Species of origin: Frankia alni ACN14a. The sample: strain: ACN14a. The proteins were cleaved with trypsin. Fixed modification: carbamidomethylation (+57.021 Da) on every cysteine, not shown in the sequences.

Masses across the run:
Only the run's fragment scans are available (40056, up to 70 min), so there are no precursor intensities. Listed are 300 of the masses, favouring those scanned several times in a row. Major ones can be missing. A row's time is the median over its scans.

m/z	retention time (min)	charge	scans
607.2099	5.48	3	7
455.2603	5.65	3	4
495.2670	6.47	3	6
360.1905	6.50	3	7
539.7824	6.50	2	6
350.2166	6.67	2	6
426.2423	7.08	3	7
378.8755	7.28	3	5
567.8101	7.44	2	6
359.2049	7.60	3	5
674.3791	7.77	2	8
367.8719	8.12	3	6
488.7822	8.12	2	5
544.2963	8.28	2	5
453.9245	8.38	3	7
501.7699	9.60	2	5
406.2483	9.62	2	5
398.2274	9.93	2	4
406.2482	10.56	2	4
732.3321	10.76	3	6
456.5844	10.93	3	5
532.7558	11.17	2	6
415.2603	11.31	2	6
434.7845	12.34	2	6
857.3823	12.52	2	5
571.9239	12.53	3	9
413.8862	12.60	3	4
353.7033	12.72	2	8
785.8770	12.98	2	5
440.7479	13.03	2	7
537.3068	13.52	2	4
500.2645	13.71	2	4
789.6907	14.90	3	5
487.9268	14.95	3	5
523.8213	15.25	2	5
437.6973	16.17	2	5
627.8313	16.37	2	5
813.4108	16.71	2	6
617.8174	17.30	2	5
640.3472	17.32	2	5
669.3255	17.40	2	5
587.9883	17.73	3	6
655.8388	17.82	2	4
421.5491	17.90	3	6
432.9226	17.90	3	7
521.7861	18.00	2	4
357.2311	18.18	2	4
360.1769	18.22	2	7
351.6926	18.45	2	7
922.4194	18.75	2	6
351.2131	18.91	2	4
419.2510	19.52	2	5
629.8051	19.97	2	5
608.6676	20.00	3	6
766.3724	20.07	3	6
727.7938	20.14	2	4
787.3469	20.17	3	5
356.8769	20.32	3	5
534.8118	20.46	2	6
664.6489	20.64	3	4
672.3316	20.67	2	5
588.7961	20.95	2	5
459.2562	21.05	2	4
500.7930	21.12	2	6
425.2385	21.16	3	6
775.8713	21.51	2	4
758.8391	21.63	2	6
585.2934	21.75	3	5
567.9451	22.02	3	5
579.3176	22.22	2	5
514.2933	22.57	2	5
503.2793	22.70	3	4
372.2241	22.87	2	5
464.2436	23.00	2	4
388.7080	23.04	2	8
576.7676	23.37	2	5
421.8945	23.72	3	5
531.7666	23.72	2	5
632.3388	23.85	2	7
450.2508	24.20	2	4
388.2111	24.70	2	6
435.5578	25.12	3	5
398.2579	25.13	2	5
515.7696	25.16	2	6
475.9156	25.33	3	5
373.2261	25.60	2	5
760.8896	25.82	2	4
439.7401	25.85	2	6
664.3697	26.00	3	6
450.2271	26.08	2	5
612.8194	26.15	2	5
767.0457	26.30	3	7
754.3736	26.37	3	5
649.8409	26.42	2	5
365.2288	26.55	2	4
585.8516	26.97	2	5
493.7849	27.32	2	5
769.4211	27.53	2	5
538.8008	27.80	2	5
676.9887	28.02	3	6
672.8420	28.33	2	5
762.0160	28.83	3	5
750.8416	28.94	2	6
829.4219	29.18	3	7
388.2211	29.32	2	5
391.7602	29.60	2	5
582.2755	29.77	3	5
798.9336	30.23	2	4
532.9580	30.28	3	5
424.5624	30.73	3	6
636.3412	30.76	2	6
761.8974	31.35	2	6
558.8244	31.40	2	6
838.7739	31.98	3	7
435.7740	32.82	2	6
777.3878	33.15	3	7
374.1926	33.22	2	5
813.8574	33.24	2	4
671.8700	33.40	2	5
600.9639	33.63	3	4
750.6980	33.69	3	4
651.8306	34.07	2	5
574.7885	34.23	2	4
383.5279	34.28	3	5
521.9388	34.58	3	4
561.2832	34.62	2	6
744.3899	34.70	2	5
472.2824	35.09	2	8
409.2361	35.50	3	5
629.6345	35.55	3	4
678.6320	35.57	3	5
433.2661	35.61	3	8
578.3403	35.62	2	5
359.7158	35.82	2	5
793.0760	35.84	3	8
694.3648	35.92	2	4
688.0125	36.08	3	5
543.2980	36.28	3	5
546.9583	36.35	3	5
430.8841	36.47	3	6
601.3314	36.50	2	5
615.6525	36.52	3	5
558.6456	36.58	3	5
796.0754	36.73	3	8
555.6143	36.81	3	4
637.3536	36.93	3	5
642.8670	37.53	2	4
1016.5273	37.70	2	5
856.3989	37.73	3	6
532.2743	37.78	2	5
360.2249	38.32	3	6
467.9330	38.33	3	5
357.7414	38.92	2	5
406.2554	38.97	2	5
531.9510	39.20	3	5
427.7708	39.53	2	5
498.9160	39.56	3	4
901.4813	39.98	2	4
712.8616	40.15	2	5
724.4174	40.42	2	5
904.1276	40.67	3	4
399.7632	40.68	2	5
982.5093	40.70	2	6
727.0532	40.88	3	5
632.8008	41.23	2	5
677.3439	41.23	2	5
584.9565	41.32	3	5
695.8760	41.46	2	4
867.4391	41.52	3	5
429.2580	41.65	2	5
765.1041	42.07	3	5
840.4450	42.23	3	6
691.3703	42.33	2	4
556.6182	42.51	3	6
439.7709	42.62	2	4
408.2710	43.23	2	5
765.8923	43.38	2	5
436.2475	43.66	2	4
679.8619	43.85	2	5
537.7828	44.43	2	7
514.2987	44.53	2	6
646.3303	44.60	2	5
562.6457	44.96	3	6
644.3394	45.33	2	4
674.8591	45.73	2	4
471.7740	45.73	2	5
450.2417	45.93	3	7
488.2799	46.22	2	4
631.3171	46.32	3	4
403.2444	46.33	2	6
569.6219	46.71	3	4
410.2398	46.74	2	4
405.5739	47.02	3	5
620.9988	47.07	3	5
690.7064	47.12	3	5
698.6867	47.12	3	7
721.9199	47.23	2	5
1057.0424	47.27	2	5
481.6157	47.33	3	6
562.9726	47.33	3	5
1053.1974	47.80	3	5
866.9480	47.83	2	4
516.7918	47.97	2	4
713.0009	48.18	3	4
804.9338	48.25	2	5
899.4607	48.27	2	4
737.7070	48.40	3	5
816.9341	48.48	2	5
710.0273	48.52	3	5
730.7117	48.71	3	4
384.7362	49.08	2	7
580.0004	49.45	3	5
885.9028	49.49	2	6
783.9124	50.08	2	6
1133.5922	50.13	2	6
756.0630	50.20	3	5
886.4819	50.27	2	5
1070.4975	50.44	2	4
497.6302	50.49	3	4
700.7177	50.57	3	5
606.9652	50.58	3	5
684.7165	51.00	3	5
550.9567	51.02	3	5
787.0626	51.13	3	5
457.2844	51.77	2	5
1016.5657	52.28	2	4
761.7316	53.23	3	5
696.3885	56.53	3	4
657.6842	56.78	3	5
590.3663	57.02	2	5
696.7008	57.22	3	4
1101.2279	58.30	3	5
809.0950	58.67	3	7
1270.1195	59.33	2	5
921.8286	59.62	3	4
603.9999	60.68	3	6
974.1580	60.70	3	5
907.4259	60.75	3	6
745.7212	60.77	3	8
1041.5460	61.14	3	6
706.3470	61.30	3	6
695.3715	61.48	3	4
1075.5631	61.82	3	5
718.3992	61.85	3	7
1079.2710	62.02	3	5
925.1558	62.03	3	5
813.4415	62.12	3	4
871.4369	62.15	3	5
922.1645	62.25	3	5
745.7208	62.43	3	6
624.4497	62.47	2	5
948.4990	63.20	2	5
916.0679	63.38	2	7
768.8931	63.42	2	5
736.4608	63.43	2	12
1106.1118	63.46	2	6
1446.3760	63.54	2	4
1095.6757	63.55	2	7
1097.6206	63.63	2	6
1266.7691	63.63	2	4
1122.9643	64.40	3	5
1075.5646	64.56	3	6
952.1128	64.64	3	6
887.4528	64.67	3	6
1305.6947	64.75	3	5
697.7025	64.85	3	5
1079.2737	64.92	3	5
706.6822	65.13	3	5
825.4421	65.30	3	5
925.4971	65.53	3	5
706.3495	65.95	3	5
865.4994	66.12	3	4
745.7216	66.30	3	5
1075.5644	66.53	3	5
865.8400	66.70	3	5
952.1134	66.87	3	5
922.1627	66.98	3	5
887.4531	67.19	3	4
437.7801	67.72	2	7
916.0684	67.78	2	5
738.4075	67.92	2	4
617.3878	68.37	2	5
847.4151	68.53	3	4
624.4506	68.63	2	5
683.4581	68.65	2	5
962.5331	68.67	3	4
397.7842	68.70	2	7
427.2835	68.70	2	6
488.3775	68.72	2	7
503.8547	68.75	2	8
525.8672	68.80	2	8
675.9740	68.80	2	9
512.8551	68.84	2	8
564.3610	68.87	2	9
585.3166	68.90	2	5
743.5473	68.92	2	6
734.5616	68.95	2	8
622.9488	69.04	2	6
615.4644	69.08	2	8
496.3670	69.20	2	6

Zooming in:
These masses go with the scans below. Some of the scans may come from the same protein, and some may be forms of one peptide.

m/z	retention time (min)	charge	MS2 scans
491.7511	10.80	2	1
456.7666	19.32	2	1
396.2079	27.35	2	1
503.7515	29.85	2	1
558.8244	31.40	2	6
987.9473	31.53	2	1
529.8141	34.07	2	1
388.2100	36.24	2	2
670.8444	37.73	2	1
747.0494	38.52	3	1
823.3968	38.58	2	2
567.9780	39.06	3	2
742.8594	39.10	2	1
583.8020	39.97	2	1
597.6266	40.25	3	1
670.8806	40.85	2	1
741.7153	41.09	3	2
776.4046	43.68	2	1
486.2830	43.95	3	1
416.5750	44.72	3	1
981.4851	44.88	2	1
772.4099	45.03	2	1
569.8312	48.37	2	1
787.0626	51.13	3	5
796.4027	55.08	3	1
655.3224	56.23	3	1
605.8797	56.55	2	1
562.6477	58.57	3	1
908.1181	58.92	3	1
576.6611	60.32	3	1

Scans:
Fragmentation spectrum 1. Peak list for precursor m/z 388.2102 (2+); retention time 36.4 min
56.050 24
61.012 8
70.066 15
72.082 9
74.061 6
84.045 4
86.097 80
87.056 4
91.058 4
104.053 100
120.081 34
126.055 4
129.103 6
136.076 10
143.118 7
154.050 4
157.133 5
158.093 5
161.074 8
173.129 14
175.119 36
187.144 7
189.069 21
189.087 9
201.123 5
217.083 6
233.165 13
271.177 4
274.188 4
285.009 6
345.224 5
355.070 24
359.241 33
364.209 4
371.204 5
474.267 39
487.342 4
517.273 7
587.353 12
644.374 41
Suggested sequence: MGIDALR, 99%
From: Circadian input-output histidine kinase CikA (FRAAL6455, Q0RBV2)
What each peak is:
- 86.097: immonium L/I
- 104.053: immonium M
- 158.093: y1-NH3
- 161.074: a2
- 175.119: y1
- 189.069: b2
- 271.177: y2-NH3
- 359.241: y3
- 474.267: y4
- 587.353: y5
- 644.374: y6

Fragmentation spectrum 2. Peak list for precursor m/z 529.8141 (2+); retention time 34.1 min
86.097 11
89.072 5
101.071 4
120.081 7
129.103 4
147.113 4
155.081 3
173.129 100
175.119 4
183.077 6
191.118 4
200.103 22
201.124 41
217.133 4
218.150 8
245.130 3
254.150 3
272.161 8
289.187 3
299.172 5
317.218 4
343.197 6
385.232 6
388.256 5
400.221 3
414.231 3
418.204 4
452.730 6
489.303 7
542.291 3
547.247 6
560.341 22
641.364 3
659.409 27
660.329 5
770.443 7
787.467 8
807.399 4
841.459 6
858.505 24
Suggested sequence: SIAQVATAVAK, 99%
From: Circadian input-output histidine kinase CikA (FRAAL6455, Q0RBV2)
What each peak is:
- 86.097: immonium L/I
- 101.071: immonium Q
- 129.103: y1-H2O
- 147.113: y1
- 173.129: a2
- 200.103: internal AQ
- 201.124: b2
- 218.150: y2
- 254.150: b3-H2O
- 272.161: b3
- 299.172: internal AQV
- 317.218: y3
- 343.197: internal VATA
- 385.232: y8-H2O(2+)
- 388.256: y4
- 400.221: b4
- 489.303: y5
- 560.341: y6
- 659.409: y7
- 770.443: y8-NH3
- 787.467: y8
- 858.505: y9
Likely also present: VGPFIEGGER/2 at m/z 530.77, with y1 175.119, y4 418.204, y5 547.247, y6 660.329, y7 807.399

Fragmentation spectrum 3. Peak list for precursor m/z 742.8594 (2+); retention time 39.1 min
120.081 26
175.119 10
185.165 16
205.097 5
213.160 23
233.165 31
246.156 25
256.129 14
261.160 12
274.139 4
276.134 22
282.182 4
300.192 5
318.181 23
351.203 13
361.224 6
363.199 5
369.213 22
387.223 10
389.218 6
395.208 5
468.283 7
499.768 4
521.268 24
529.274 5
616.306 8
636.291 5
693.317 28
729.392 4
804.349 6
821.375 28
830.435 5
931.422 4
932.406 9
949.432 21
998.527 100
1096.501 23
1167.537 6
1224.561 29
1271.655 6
Suggested sequence: IFGAFQQGDGTTSR, 99%
From: Circadian input-output histidine kinase CikA (FRAAL6455, Q0RBV2)
What each peak is:
- 120.081: immonium F
- 175.119: y1
- 205.097: internal FG
- 233.165: a2
- 261.160: b2
- 276.134: internal FQ
- 318.181: b3
- 361.224: a4
- 363.199: y3
- 389.218: b4
- 521.268: y5
- 636.291: y6
- 693.317: y7
- 804.349: y8-NH3
- 821.375: y8
- 931.422: y9-H2O
- 932.406: y9-NH3
- 949.432: y9
- 1096.501: y10
- 1167.537: y11
- 1224.561: y12
Likely also present: LVSSVPATISPADAR/2 at m/z 742.41, with b2 213.160, y2 246.156, b3 300.192, b4 387.223, y5 529.274, y6 616.306, y7 729.392, y8 830.435, y10 998.527, y13 1271.655

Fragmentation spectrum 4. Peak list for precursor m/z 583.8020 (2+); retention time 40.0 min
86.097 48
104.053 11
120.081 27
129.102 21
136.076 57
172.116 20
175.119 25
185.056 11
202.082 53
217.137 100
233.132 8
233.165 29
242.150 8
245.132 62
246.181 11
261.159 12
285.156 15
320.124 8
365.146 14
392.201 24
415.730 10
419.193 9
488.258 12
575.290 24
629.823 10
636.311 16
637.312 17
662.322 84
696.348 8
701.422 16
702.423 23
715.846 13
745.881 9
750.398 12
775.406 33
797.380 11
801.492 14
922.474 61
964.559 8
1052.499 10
Suggested sequence: MIFISSGAANR, 99%
From: Oxidoreductase short-chain dehydrogenase/reductase (FRAAL5293, Q0RF25)
What each peak is:
- 86.097: immonium L/I
- 104.053: immonium M
- 120.081: immonium F
- 175.119: y1
- 217.137: a2
- 233.165: internal IF-CO
- 245.132: b2
- 261.159: internal IF
- 392.201: b3
- 488.258: y5
- 575.290: y6
- 662.322: y7
- 775.406: y8
- 922.474: y9

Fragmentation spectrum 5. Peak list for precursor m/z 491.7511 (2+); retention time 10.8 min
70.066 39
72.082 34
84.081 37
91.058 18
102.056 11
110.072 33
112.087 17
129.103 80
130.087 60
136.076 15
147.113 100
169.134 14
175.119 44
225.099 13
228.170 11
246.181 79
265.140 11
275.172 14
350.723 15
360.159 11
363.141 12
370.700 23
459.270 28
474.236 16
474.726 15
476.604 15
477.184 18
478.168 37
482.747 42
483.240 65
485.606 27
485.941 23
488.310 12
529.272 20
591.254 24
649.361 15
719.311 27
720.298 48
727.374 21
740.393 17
Suggested sequence: QNHDIEVK, 99%
From: Circadian input-output histidine kinase CikA (FRAAL6455, Q0RBV2)
What each peak is:
- 72.082: immonium V
- 84.081: immonium K-NH3
- 102.056: immonium E
- 110.072: immonium H
- 129.103: y1-H2O
- 130.087: y1-NH3
- 147.113: y1
- 225.099: b2-H2O
- 228.170: y2-H2O
- 246.181: y2
- 360.159: b6-H2O(2+)
- 363.141: b3-NH3
- 370.700: y6(2+)
- 477.184: b4-H2O
- 478.168: b4-NH3
- 482.747: precursor-H2O(2+)
- 483.240: precursor-NH3(2+)
- 488.310: y4
- 591.254: b5-NH3
- 719.311: b6-H2O
- 720.298: b6-NH3
- 740.393: y6

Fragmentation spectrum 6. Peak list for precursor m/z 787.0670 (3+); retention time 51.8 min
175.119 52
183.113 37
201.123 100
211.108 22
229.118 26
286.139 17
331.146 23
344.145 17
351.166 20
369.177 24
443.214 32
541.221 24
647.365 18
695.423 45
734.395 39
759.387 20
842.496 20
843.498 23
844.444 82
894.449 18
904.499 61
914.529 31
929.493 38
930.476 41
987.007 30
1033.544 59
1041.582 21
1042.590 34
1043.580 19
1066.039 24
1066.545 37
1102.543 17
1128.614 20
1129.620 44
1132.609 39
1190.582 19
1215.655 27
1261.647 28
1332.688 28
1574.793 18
Suggested sequence: EVGTDGILGGQAEVEGLSGTWKR, 99%
From: Circadian input-output histidine kinase CikA (FRAAL6455, Q0RBV2)
What each peak is:
- 175.119: y1
- 201.123: a2
- 211.108: b2-H2O
- 229.118: b2
- 286.139: b3
- 369.177: b4-H2O
- 541.221: b6-H2O
- 647.365: y5
- 734.395: y6
- 759.387: y14(2+)
- 844.444: y16(2+)
- 904.499: y8
- 929.493: y18(2+)
- 987.007: y19(2+)
- 1033.544: y9
- 1066.039: y21(2+)
- 1066.545: y21(2+)+i
- 1132.609: y10
- 1261.647: y11
- 1332.688: y12
- 1574.793: y15

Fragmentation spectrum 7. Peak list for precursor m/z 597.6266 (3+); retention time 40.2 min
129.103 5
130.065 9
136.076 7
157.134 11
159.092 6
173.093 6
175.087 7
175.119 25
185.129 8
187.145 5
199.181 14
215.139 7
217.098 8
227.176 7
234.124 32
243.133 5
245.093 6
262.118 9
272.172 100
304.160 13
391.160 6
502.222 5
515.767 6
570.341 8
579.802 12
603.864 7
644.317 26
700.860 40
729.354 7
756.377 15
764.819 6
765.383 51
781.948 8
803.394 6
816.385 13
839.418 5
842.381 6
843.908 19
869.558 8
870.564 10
Suggested sequence: NFEIEQARQELEER, 99%
From: Circadian input-output histidine kinase CikA (FRAAL6455, Q0RBV2)
What each peak is:
- 175.119: y1
- 215.139: internal EI-CO
- 234.124: a2
- 243.133: internal EI
- 245.093: b2-NH3
- 262.118: b2
- 304.160: y2
- 391.160: b3
- 515.767: y8(2+)
- 579.802: y9(2+)
- 644.317: y10(2+)
- 700.860: y11(2+)
- 756.377: y12-H2O(2+)
- 765.383: y12(2+)
- 803.394: y6

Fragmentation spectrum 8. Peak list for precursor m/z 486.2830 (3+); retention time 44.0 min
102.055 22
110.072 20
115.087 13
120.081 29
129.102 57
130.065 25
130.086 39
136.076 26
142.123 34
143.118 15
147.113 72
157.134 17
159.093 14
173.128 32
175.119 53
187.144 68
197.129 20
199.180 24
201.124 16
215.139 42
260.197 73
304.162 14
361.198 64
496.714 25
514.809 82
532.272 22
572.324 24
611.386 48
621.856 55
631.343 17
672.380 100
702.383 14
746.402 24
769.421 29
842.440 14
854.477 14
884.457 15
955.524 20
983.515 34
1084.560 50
Suggested sequence: ITVDARGEILELK, 99%
From: Circadian input-output histidine kinase CikA (FRAAL6455, Q0RBV2)
What each peak is:
- 102.055: immonium E
- 129.102: y1-H2O
- 130.086: y1-NH3
- 147.113: y1
- 173.128: internal TV-CO
- 187.144: a2
- 197.129: b2-H2O
- 201.124: internal TV
- 215.139: b2
- 260.197: y2
- 514.809: y9(2+)
- 572.324: y10(2+)
- 621.856: y11(2+)
- 672.380: y12(2+)
- 842.440: b8
- 955.524: b9

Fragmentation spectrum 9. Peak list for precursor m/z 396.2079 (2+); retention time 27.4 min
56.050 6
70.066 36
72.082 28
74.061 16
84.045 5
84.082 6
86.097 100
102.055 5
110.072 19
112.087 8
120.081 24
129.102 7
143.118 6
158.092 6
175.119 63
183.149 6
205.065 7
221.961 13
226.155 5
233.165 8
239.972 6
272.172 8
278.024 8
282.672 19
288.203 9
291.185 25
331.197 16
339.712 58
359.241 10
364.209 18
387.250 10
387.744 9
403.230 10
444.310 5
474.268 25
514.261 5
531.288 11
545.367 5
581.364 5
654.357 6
Relative to scan 1, the neutral mass is about 16.00 Da heavier. Shared peaks include that scan's y1, y3 and y4. Moved by the same mass: scan 1's b2 to 205.065.
Suggested sequence: M[+15.9949]GIDALR, 99%
From: Circadian input-output histidine kinase CikA (FRAAL6455, Q0RBV2)
What each peak is:
- 86.097: immonium L/I
- 112.087: immonium R-NH3
- 158.092: y1-NH3
- 175.119: y1
- 205.065: b2
- 288.203: y2
- 359.241: y3
- 364.209: precursor-CH4SO(2+)
- 474.268: y4

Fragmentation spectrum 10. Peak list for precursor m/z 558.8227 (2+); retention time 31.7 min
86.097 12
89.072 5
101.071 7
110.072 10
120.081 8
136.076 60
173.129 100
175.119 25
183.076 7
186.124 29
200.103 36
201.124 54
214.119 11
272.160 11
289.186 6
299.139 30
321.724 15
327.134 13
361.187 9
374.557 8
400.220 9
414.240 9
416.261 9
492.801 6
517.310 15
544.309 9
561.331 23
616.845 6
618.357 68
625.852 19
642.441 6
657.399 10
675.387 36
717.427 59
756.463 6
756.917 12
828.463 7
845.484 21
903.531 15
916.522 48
Suggested sequence: SIAQVTTAVAR, 99%
From: Circadian input-output histidine kinase CikA (FRAAL6455, Q0RBV2)
What each peak is:
- 86.097: immonium L/I
- 101.071: immonium Q
- 173.129: a2
- 175.119: y1
- 200.103: internal AQ
- 201.124: b2
- 272.160: b3
- 400.220: b4
- 414.240: y8-H2O(2+)
- 416.261: y4
- 517.310: y5
- 618.357: y6
- 717.427: y7
- 828.463: y8-NH3
- 845.484: y8
- 916.522: y9
Likely also present: NVFVIGPDKK/2 at m/z 558.82, with b2 214.119, b3 361.187, y5 544.309, y7 756.463, y8 903.531

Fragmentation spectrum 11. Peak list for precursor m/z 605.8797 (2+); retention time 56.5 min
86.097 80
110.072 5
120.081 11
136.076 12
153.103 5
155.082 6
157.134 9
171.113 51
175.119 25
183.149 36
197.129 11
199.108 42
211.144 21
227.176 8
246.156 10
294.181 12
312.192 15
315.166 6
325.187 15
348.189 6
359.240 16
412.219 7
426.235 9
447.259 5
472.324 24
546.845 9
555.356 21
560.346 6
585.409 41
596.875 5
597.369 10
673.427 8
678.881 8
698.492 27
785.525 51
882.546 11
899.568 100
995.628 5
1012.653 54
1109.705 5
Suggested sequence: TPLNSLLILAR, 99%
From: Circadian input-output histidine kinase CikA (FRAAL6455, Q0RBV2)
What each peak is:
- 86.097: immonium L/I
- 171.113: a2
- 175.119: y1
- 183.149: internal PL-CO
- 199.108: b2
- 211.144: internal PL
- 227.176: internal LL
- 246.156: y2
- 294.181: b3-H2O
- 312.192: b3
- 315.166: internal LNS
- 325.187: internal PLN
- 359.240: y3
- 412.219: internal PLNS
- 426.235: b4
- 472.324: y4
- 546.845: y10-NH3(2+)
- 555.356: y10(2+)
- 585.409: y5
- 596.875: precursor-H2O(2+)
- 597.369: precursor-NH3(2+)
- 698.492: y6
- 785.525: y7
- 882.546: y8-NH3
- 899.568: y8
- 995.628: y9-NH3
- 1012.653: y9
- 1109.705: y10

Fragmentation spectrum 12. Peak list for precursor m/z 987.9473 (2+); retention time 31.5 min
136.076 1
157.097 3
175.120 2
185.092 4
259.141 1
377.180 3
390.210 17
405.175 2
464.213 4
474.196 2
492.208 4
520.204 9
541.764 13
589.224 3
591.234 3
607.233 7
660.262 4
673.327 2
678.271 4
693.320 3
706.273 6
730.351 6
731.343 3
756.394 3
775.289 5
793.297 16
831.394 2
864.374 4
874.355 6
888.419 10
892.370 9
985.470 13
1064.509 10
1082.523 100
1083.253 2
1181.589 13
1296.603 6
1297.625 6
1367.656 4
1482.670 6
Suggested sequence: not identified
Some peaks fit a peptide that may have been co-isolated: SPSGYDADVPPGTGPADTGGR/2 at m/z 987.45, with y1 175.120, b2 185.092, y4 390.210, b5 492.208, b6 607.233, y7 673.327, b7 678.271, y8 730.351, b8 793.297, y9 831.394, y10 888.419, b9 892.370, y11 985.470, y12 1082.523, y13 1181.589, y15 1367.656

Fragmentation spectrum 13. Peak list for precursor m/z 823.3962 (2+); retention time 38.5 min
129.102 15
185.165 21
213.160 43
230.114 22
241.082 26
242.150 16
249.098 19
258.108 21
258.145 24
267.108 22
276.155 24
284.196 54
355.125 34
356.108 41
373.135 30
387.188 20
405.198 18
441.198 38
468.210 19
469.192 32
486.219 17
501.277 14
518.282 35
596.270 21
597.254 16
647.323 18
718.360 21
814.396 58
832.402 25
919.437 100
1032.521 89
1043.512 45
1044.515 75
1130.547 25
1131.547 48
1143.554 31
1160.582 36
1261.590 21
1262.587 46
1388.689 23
Suggested sequence: QEDLQLSNAELEEK, 99%
From: Circadian input-output histidine kinase CikA (FRAAL6455, Q0RBV2)
What each peak is:
- 129.102: y1-H2O
- 230.114: a2
- 241.082: b2-NH3
- 242.150: internal LQ
- 258.108: b2
- 258.145: y2-H2O
- 276.155: y2
- 355.125: b3-H2O
- 356.108: b3-NH3
- 373.135: b3
- 387.188: y3-H2O
- 405.198: y3
- 468.210: b4-H2O
- 469.192: b4-NH3
- 486.219: b4
- 518.282: y4
- 596.270: b5-H2O
- 597.254: b5-NH3
- 647.323: y5
- 718.360: y6
- 814.396: b7
- 832.402: y7
- 919.437: y8
- 1032.521: y9
- 1143.554: y10-NH3
- 1160.582: y10
- 1388.689: y12
Likely also present: IVAVMSPATASDAASPR/2 at m/z 822.42, with b2 213.160, b3 284.196, y5 501.277, y11 1043.512, y12 1130.547, y13 1261.590

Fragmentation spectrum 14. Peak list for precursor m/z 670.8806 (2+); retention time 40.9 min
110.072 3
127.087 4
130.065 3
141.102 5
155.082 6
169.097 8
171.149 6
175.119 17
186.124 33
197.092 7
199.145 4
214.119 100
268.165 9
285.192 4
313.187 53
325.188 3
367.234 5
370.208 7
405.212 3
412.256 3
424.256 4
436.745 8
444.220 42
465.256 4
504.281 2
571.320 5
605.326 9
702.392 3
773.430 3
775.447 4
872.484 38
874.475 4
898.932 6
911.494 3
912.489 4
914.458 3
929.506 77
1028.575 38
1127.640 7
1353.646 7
Suggested sequence: VNVVGPGLTVTER, 99%
From: Oxidoreductase short-chain dehydrogenase/reductase (FRAAL5293, Q0RF25)
What each peak is:
- 127.087: internal GP-CO
- 155.082: internal GP
- 171.149: internal VV-CO
- 175.119: y1
- 186.124: a2
- 197.092: b2-NH3
- 199.145: internal VV
- 214.119: b2
- 268.165: internal PGL
- 285.192: a3
- 313.187: b3
- 325.188: internal GPGL
- 370.208: internal NVVG
- 405.212: y3
- 412.256: b4
- 436.745: y8(2+)
- 465.256: y9(2+)
- 504.281: y4
- 605.326: y5
- 872.484: y8
- 911.494: y9-H2O
- 929.506: y9
- 1028.575: y10
- 1127.640: y11

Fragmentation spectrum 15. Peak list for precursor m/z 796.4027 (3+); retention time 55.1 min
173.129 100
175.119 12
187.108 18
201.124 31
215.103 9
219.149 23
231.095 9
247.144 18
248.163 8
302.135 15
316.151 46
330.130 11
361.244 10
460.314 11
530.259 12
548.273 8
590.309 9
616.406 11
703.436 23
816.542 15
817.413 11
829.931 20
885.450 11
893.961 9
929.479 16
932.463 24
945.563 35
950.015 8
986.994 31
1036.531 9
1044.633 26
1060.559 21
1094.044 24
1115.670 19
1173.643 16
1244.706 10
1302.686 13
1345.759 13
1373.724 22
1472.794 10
Suggested sequence: SIDVDAQGEVAELKDNINAMVR, 99%
From: Circadian input-output histidine kinase CikA (FRAAL6455, Q0RBV2)
What each peak is:
- 173.129: a2
- 175.119: y1
- 187.108: internal DV-CO
- 201.124: b2
- 215.103: internal DV
- 316.151: b3
- 330.130: internal DVD
- 590.309: y5
- 829.931: y15(2+)
- 885.450: y16-NH3(2+)
- 893.961: y16(2+)
- 929.479: y17(2+)
- 932.463: y8
- 986.994: y18(2+)
- 1036.531: y19(2+)
- 1060.559: y9
- 1094.044: y20(2+)
- 1173.643: y10
- 1302.686: y11
- 1373.724: y12
- 1472.794: y13
Likely also present: VFTEAVELSGVVLTK/2 at m/z 796.45, with b2 247.144, y2 248.163, y3 361.244, y4 460.314, b5 548.273, y6 616.406, y7 703.436, y9 945.563, y10 1044.633, y11 1115.670, y12 1244.706, y13 1345.759

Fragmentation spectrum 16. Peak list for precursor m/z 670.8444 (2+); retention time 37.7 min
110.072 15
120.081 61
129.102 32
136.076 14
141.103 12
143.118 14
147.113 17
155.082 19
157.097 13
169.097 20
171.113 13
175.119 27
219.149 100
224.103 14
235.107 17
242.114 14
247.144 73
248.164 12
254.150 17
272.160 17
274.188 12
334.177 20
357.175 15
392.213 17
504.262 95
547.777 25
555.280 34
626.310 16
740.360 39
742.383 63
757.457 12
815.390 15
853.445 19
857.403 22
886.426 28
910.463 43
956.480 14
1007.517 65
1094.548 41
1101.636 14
Suggested sequence: VFSPGLNAYGSTK, 99%
From: Oxidoreductase short-chain dehydrogenase/reductase (FRAAL5293, Q0RF25)
What each peak is:
- 120.081: immonium F
- 129.102: y1-H2O
- 136.076: immonium Y
- 143.118: internal GL-CO
- 147.113: y1
- 155.082: internal PG
- 171.113: internal GL
- 219.149: a2
- 224.103: internal SPG-H2O
- 235.107: internal FS
- 242.114: internal SPG
- 247.144: b2
- 248.164: y2
- 334.177: b3
- 392.213: y4
- 504.262: y10(2+)
- 547.777: y11(2+)
- 555.280: y5
- 626.310: y6
- 740.360: y7
- 853.445: y8
- 910.463: y9
- 1007.517: y10
- 1094.548: y11

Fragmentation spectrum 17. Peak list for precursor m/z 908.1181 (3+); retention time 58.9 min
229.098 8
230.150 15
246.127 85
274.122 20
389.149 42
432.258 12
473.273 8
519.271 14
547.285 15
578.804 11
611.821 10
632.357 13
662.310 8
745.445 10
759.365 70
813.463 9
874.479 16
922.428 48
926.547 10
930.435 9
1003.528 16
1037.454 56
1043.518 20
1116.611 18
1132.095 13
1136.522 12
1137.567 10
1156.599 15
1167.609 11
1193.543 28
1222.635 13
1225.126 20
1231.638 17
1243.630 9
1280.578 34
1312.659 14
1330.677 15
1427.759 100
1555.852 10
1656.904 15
Suggested sequence: CLDAGATDYVTKPVDIEELLACIR, 99%
From: Circadian input-output histidine kinase CikA (FRAAL6455, Q0RBV2)
What each peak is:
- 230.150: internal TK
- 246.127: a2
- 274.122: b2
- 389.149: b3
- 519.271: y4
- 632.357: y5
- 745.445: y6
- 874.479: y7
- 1003.528: y8
- 1116.611: y9
- 1132.095: y20(2+)
- 1167.609: y21(2+)
- 1225.126: y22(2+)
- 1231.638: y10
- 1427.759: y12
- 1555.852: y13
- 1656.904: y14

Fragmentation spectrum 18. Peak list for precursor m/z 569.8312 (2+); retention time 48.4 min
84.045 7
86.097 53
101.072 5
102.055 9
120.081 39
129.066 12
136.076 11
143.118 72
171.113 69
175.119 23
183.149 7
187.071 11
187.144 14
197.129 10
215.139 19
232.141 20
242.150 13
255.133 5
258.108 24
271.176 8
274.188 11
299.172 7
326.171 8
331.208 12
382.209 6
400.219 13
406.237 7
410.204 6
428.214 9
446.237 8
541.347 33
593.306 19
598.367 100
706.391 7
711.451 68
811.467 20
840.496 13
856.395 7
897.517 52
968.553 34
Suggested sequence: GLAGELGPLGVR, 99%
From: Oxidoreductase short-chain dehydrogenase/reductase (FRAAL5293, Q0RF25)
What each peak is:
- 84.045: immonium E-H2O
- 86.097: immonium L/I
- 101.072: internal AG-CO
- 102.055: immonium E
- 129.066: internal AG
- 143.118: a2
- 171.113: b2
- 175.119: y1
- 187.071: internal GE
- 242.150: b3
- 258.108: internal AGE
- 271.176: a4
- 274.188: y2
- 299.172: b4
- 331.208: y3
- 400.219: a5
- 410.204: b5-H2O
- 428.214: b5
- 541.347: y5
- 598.367: y6
- 711.451: y7
- 840.496: y8
- 897.517: y9
- 968.553: y10
Likely also present: FIHGDTGQFLFVDGR/3 at m/z 570.29, with y2 232.141, y4 446.237, y5 593.306, y6 706.391, b8 856.395

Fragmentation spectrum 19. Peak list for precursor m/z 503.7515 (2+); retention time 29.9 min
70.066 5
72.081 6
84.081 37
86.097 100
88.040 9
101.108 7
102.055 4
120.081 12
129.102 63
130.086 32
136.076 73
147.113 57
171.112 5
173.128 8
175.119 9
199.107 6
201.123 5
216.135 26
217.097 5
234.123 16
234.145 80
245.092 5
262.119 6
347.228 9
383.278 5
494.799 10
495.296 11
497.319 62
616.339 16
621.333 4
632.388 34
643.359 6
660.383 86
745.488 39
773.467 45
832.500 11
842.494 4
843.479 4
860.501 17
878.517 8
Suggested sequence: NFEIEQAR, 90%
From: Circadian input-output histidine kinase CikA (FRAAL6455, Q0RBV2)
What each peak is:
- 86.097: immonium L/I
- 102.055: immonium E
- 120.081: immonium F
- 175.119: y1
- 234.123: a2
- 245.092: b2-NH3
- 262.119: b2
- 616.339: y5
Likely also present: RLLNYLSK/2 at m/z 503.81, with y1 147.113, y2 234.145, y3 347.228, b3 383.278, b4 497.319, b5 660.383, b6 773.467, b7 860.501

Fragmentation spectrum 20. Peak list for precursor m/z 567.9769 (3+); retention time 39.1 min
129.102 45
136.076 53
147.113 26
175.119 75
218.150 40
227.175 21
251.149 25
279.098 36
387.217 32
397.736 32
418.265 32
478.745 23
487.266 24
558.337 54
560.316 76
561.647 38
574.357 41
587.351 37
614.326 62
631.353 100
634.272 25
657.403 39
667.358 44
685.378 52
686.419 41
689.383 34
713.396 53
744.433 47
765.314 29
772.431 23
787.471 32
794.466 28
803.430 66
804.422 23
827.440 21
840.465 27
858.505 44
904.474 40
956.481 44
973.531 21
Suggested sequence: RLTENVNELAGNLTR selected as M+2, 99%
From: Circadian input-output histidine kinase CikA (FRAAL6455, Q0RBV2)
What each peak is:
- 175.119: y1
- 478.745: b8(2+)
- 560.316: y5
- 614.326: b5
- 631.353: y6
- 713.396: b6
- 744.433: y7
- 827.440: b7
- 956.481: b8

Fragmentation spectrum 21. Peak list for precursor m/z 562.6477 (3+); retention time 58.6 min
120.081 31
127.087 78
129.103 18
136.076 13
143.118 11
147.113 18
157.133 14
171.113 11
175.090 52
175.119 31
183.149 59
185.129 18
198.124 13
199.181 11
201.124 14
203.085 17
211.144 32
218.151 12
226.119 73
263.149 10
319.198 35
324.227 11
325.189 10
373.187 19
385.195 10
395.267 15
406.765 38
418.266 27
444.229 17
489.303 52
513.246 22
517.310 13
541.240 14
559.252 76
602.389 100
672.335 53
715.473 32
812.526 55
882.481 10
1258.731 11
Suggested sequence: AMPQFADLPIIAVTAK, 99%
From: Circadian input-output histidine kinase CikA (FRAAL6455, Q0RBV2)
What each peak is:
- 120.081: immonium F
- 129.103: y1-H2O
- 143.118: internal AV-CO
- 147.113: y1
- 157.133: internal IA-CO
- 171.113: internal AV
- 175.090: a2
- 183.149: internal LP-CO
- 185.129: internal IA
- 198.124: internal PQ-CO
- 201.124: y2-NH3
- 203.085: b2
- 211.144: internal LP
- 218.151: y2
- 226.119: internal PQ
- 319.198: y3
- 324.227: internal LPI
- 373.187: internal PQF
- 395.267: internal PIIA
- 406.765: y8(2+)
- 418.266: y4
- 489.303: y5
- 559.252: internal PQFAD
- 602.389: y6
- 672.335: internal PQFADL
- 715.473: y7
- 812.526: y8
- 1258.731: y12

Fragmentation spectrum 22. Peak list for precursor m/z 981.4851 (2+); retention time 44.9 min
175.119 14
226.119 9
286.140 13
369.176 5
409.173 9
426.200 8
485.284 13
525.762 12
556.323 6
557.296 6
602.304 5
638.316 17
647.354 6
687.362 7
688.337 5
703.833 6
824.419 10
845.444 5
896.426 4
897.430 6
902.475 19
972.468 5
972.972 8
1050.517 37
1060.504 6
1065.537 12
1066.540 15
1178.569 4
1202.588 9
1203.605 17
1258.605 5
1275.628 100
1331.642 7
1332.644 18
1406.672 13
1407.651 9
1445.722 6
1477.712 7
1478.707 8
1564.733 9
Suggested sequence: MQGSLIEHYGPTPVFER selected as M+1, 90%
What each peak is:
- 175.119: y1
- 647.354: y5
- 845.444: y7
- 896.426: b8
- 897.430: b8+i
- 902.475: y8
- 972.468: precursor-NH3(2+)
- 972.972: precursor-NH3(2+)+i
- 1065.537: y9
- 1066.540: y9+i
- 1202.588: y10
- 1331.642: y11
- 1332.644: y11+i

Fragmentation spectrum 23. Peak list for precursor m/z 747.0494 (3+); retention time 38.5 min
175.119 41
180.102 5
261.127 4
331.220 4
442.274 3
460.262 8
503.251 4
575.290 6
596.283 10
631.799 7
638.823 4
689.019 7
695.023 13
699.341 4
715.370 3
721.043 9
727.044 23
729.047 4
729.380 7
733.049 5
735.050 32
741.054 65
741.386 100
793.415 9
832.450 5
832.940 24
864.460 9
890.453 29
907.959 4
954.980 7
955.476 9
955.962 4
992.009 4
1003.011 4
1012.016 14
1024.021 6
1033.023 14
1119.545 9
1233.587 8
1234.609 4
Suggested sequence: M[+15.9949]LGHLTHAQADALASTYPLGR, 90%
From: Oxidoreductase short-chain dehydrogenase/reductase (FRAAL5293, Q0RF25)
What each peak is:
- 175.119: y1
- 261.127: b2
- 442.274: y4
- 503.251: b9(2+)
- 596.283: b11(2+)
- 631.799: b12(2+)
- 793.415: y7
- 864.460: y8
- 1033.023: b20(2+)

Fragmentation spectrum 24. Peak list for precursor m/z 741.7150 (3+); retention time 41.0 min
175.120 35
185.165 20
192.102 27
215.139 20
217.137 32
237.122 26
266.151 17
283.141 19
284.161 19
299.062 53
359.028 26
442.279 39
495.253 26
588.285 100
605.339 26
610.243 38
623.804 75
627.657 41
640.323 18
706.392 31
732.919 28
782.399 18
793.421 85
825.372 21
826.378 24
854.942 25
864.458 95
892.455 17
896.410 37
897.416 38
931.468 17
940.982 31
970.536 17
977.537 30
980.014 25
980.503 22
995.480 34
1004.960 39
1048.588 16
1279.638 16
Relative to scan 23, the neutral mass is about 16.00 Da lighter. The peaks in common include scan 23's y1, y4, y7 and y8. Moved by the same mass, divided by the ion's charge: that scan's b9(2+) to 495.253, b11(2+) to 588.285, b12(2+) to 623.804.
Suggested sequence: MLGHLTHAQADALASTYPLGR, 90%
From: Oxidoreductase short-chain dehydrogenase/reductase (FRAAL5293, Q0RF25)
What each peak is:
- 175.120: y1
- 215.139: internal LT
- 217.137: a2
- 442.279: y4
- 495.253: b9(2+)
- 588.285: b11(2+)
- 605.339: y5
- 623.804: b12(2+)
- 706.392: y6
- 793.421: y7
- 864.458: y8
- 977.537: y9
- 1048.588: y10

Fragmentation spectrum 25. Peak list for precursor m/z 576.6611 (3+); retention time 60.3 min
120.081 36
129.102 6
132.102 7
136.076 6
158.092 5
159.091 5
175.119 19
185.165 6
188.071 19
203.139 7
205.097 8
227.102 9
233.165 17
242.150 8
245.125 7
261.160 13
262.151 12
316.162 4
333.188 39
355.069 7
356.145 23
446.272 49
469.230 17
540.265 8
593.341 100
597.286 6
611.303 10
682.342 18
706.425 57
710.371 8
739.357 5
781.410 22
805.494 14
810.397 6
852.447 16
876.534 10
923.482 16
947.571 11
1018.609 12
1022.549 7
Suggested sequence: AGLPEEIAAAVLFLASR, 99%
From: Oxidoreductase short-chain dehydrogenase/reductase (FRAAL5293, Q0RF25)
What each peak is:
- 120.081: immonium F
- 158.092: y1-NH3
- 175.119: y1
- 227.102: internal PE
- 233.165: internal LF-CO
- 242.150: b3
- 245.125: y2-NH3
- 261.160: internal LF
- 262.151: y2
- 316.162: y3-NH3
- 333.188: y3
- 356.145: internal PEE
- 446.272: y4
- 469.230: internal LPEE
- 540.265: internal PEEIA
- 593.341: y5
- 597.286: b6
- 611.303: internal PEEIAA
- 706.425: y6
- 710.371: b7
- 781.410: b8
- 805.494: y7
- 852.447: b9
- 876.534: y8
- 923.482: b10
- 947.571: y9
- 1018.609: y10
- 1022.549: b11

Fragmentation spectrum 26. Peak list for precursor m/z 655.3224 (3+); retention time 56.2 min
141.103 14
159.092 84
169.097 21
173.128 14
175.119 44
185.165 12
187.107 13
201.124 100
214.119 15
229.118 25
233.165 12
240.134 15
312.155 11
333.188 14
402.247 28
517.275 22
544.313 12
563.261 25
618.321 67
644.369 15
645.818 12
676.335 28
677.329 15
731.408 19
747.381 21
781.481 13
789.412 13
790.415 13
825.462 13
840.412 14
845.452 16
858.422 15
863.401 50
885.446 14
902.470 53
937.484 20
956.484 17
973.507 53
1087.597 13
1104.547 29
Suggested sequence: DLTESVNVMAGNLTDQVR selected as M+2, 85%; or DLTESVN[+0.9840]VMAGNLTDQVR selected as M+1, 5%
Either deamidation, or the instrument picked a heavier isotope.
From: Circadian input-output histidine kinase CikA (FRAAL6455, Q0RBV2)
What each peak is for the first candidate:
- 169.097: internal SV-H2O
- 175.119: y1
- 187.107: internal SV
- 201.124: a2
- 214.119: internal VN
- 229.118: b2
- 312.155: b3-H2O
- 402.247: y3
- 517.275: y4
- 618.321: y5
- 731.408: y6
- 840.412: b8-H2O
- 845.452: y7
- 858.422: b8
- 885.446: y8-NH3
- 902.470: y8
- 956.484: y9-NH3
- 973.507: y9
- 1104.547: y10

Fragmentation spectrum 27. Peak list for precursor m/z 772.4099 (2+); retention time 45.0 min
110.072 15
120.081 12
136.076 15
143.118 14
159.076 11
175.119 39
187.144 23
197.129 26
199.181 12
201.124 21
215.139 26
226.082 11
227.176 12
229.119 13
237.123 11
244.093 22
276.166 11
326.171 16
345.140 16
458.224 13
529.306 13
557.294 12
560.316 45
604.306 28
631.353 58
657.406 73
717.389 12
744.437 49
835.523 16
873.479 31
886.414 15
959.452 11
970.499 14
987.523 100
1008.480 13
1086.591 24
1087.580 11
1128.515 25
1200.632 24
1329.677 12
Suggested sequence: LTENVNELAGNLTR, 99%
From: Circadian input-output histidine kinase CikA (FRAAL6455, Q0RBV2)
What each peak is:
- 175.119: y1
- 187.144: a2
- 197.129: b2-H2O
- 215.139: b2
- 226.082: internal EN-H2O
- 244.093: internal EN
- 276.166: y2
- 326.171: b3-H2O
- 345.140: internal TEN
- 458.224: b4
- 557.294: b5
- 560.316: y5
- 631.353: y6
- 744.437: y7
- 873.479: y8
- 970.499: y9-NH3
- 987.523: y9
- 1086.591: y10
- 1200.632: y11
- 1329.677: y12

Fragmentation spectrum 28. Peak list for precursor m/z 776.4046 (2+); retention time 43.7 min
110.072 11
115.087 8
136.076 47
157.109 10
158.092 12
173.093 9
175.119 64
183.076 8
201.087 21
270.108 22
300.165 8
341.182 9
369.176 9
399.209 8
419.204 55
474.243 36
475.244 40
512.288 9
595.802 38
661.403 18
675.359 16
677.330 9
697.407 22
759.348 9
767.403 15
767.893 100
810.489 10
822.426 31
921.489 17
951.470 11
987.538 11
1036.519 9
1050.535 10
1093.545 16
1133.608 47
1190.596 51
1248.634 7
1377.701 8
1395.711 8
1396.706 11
Suggested sequence: RFDFGQSLVGQAAR, 90%
From: Circadian input-output histidine kinase CikA (FRAAL6455, Q0RBV2)
What each peak is:
- 157.109: y1-H2O
- 158.092: y1-NH3
- 175.119: y1
- 300.165: y3-NH3
- 419.204: b3
- 767.403: precursor-H2O(2+)
- 767.893: precursor-NH3(2+)
- 951.470: b8
- 1050.535: b9
- 1133.608: y11
- 1248.634: y12
- 1377.701: b13
- 1395.711: y13
- 1396.706: y13+i

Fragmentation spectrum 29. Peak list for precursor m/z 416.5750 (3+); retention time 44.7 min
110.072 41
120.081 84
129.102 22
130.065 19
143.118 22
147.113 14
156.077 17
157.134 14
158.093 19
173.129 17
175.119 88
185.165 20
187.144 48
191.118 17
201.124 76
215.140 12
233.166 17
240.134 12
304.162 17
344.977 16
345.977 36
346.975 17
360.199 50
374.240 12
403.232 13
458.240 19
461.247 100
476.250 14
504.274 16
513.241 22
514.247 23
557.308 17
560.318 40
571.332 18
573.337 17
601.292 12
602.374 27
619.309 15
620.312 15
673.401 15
Suggested sequence: FAGTVVLVTGAGR, 99%
From: Oxidoreductase short-chain dehydrogenase/reductase (FRAAL5293, Q0RF25)
What each peak is:
- 120.081: immonium F
- 158.093: y1-NH3
- 173.129: internal TV-CO
- 175.119: y1
- 191.118: a2
- 201.124: internal TV
- 360.199: y4
- 458.240: b5-H2O
- 461.247: y5
- 476.250: b5
- 557.308: b6-H2O
- 560.318: y6
- 673.401: y7

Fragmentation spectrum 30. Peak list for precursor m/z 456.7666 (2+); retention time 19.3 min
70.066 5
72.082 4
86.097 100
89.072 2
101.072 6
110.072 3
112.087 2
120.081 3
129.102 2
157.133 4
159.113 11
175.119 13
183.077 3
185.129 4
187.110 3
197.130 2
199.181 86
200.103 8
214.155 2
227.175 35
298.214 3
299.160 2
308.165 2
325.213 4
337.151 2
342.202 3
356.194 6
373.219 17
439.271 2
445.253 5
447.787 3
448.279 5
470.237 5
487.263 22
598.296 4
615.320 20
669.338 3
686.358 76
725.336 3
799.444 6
Suggested sequence: LLAQNPTR, 99%
From: Circadian input-output histidine kinase CikA (FRAAL6455, Q0RBV2)
What each peak is:
- 70.066: immonium P
- 86.097: immonium L/I
- 101.072: immonium Q
- 112.087: immonium R-NH3
- 157.133: internal LA-CO
- 175.119: y1
- 185.129: internal LA
- 199.181: a2
- 200.103: internal AQ
- 227.175: b2
- 298.214: b3
- 299.160: y5-H2O(2+)
- 308.165: y5(2+)
- 356.194: y3-NH3
- 373.219: y3
- 470.237: y4-NH3
- 487.263: y4
- 598.296: y5-NH3
- 615.320: y5
- 669.338: y6-NH3
- 686.358: y6
- 799.444: y7

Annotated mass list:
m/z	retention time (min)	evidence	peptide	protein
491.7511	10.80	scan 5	QNHDIEVK	Circadian input-output histidine kinase CikA (Q0RBV2)
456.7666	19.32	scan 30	LLAQNPTR	Circadian input-output histidine kinase CikA (Q0RBV2)
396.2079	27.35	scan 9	M[+15.9949]GIDALR	Circadian input-output histidine kinase CikA (Q0RBV2)
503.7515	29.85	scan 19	NFEIEQAR	Circadian input-output histidine kinase CikA (Q0RBV2)
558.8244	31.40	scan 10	SIAQVTTAVAR	Circadian input-output histidine kinase CikA (Q0RBV2)
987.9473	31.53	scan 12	not assigned	-
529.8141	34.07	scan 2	SIAQVATAVAK	Circadian input-output histidine kinase CikA (Q0RBV2)
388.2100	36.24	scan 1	MGIDALR	Circadian input-output histidine kinase CikA (Q0RBV2)
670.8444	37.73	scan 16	VFSPGLNAYGSTK	Oxidoreductase short-chain dehydrogenase/reductase (Q0RF25)
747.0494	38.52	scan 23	M[+15.9949]LGHLTHAQADALASTYPLGR	Oxidoreductase short-chain dehydrogenase/reductase (Q0RF25)
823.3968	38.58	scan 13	QEDLQLSNAELEEK	Circadian input-output histidine kinase CikA (Q0RBV2)
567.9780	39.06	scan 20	RLTENVNELAGNLTR selected as M+2	Circadian input-output histidine kinase CikA (Q0RBV2)
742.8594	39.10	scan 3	IFGAFQQGDGTTSR	Circadian input-output histidine kinase CikA (Q0RBV2)
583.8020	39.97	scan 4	MIFISSGAANR	Oxidoreductase short-chain dehydrogenase/reductase (Q0RF25)
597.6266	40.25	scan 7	NFEIEQARQELEER	Circadian input-output histidine kinase CikA (Q0RBV2)
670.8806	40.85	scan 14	VNVVGPGLTVTER	Oxidoreductase short-chain dehydrogenase/reductase (Q0RF25)
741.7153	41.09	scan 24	MLGHLTHAQADALASTYPLGR	Oxidoreductase short-chain dehydrogenase/reductase (Q0RF25)
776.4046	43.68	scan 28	RFDFGQSLVGQAAR	Circadian input-output histidine kinase CikA (Q0RBV2)
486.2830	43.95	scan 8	ITVDARGEILELK	Circadian input-output histidine kinase CikA (Q0RBV2)
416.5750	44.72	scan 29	FAGTVVLVTGAGR	Oxidoreductase short-chain dehydrogenase/reductase (Q0RF25)
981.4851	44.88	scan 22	MQGSLIEHYGPTPVFER selected as M+1	-
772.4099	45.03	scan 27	LTENVNELAGNLTR	Circadian input-output histidine kinase CikA (Q0RBV2)
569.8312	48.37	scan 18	GLAGELGPLGVR	Oxidoreductase short-chain dehydrogenase/reductase (Q0RF25)
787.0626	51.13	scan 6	EVGTDGILGGQAEVEGLSGTWKR	Circadian input-output histidine kinase CikA (Q0RBV2)
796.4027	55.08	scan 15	SIDVDAQGEVAELKDNINAMVR	Circadian input-output histidine kinase CikA (Q0RBV2)
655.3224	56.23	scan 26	DLTESVNVMAGNLTDQVR selected as M+2	Circadian input-output histidine kinase CikA (Q0RBV2)
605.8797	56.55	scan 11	TPLNSLLILAR	Circadian input-output histidine kinase CikA (Q0RBV2)
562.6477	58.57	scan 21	AMPQFADLPIIAVTAK	Circadian input-output histidine kinase CikA (Q0RBV2)
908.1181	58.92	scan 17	CLDAGATDYVTKPVDIEELLACIR	Circadian input-output histidine kinase CikA (Q0RBV2)
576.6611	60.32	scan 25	AGLPEEIAAAVLFLASR	Oxidoreductase short-chain dehydrogenase/reductase (Q0RF25)

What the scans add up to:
- Scans 1, 2, 3, 5, 6, 7, 8, 9, 10, 11, 13, 15, 17, 19, 20, 21, 26, 27, 28 and 30: 19 peptides of Circadian input-output histidine kinase CikA (FRAAL6455, Q0RBV2). These scans cover residues 172-184, 247-257, 321-349, 575-611, 631-652, 735-748, 853-866, 873-894, 918-936, 1083-1096, 1249-1255, 1283-1298 and 1307-1330 of its 1340 residues.
- Scans 4, 14, 16, 18, 23, 24, 25 and 29: 7 peptides of Oxidoreductase short-chain dehydrogenase/reductase (FRAAL5293, Q0RF25). These scans cover residues 36-48, 170-193 and 202-264 of its 297 residues.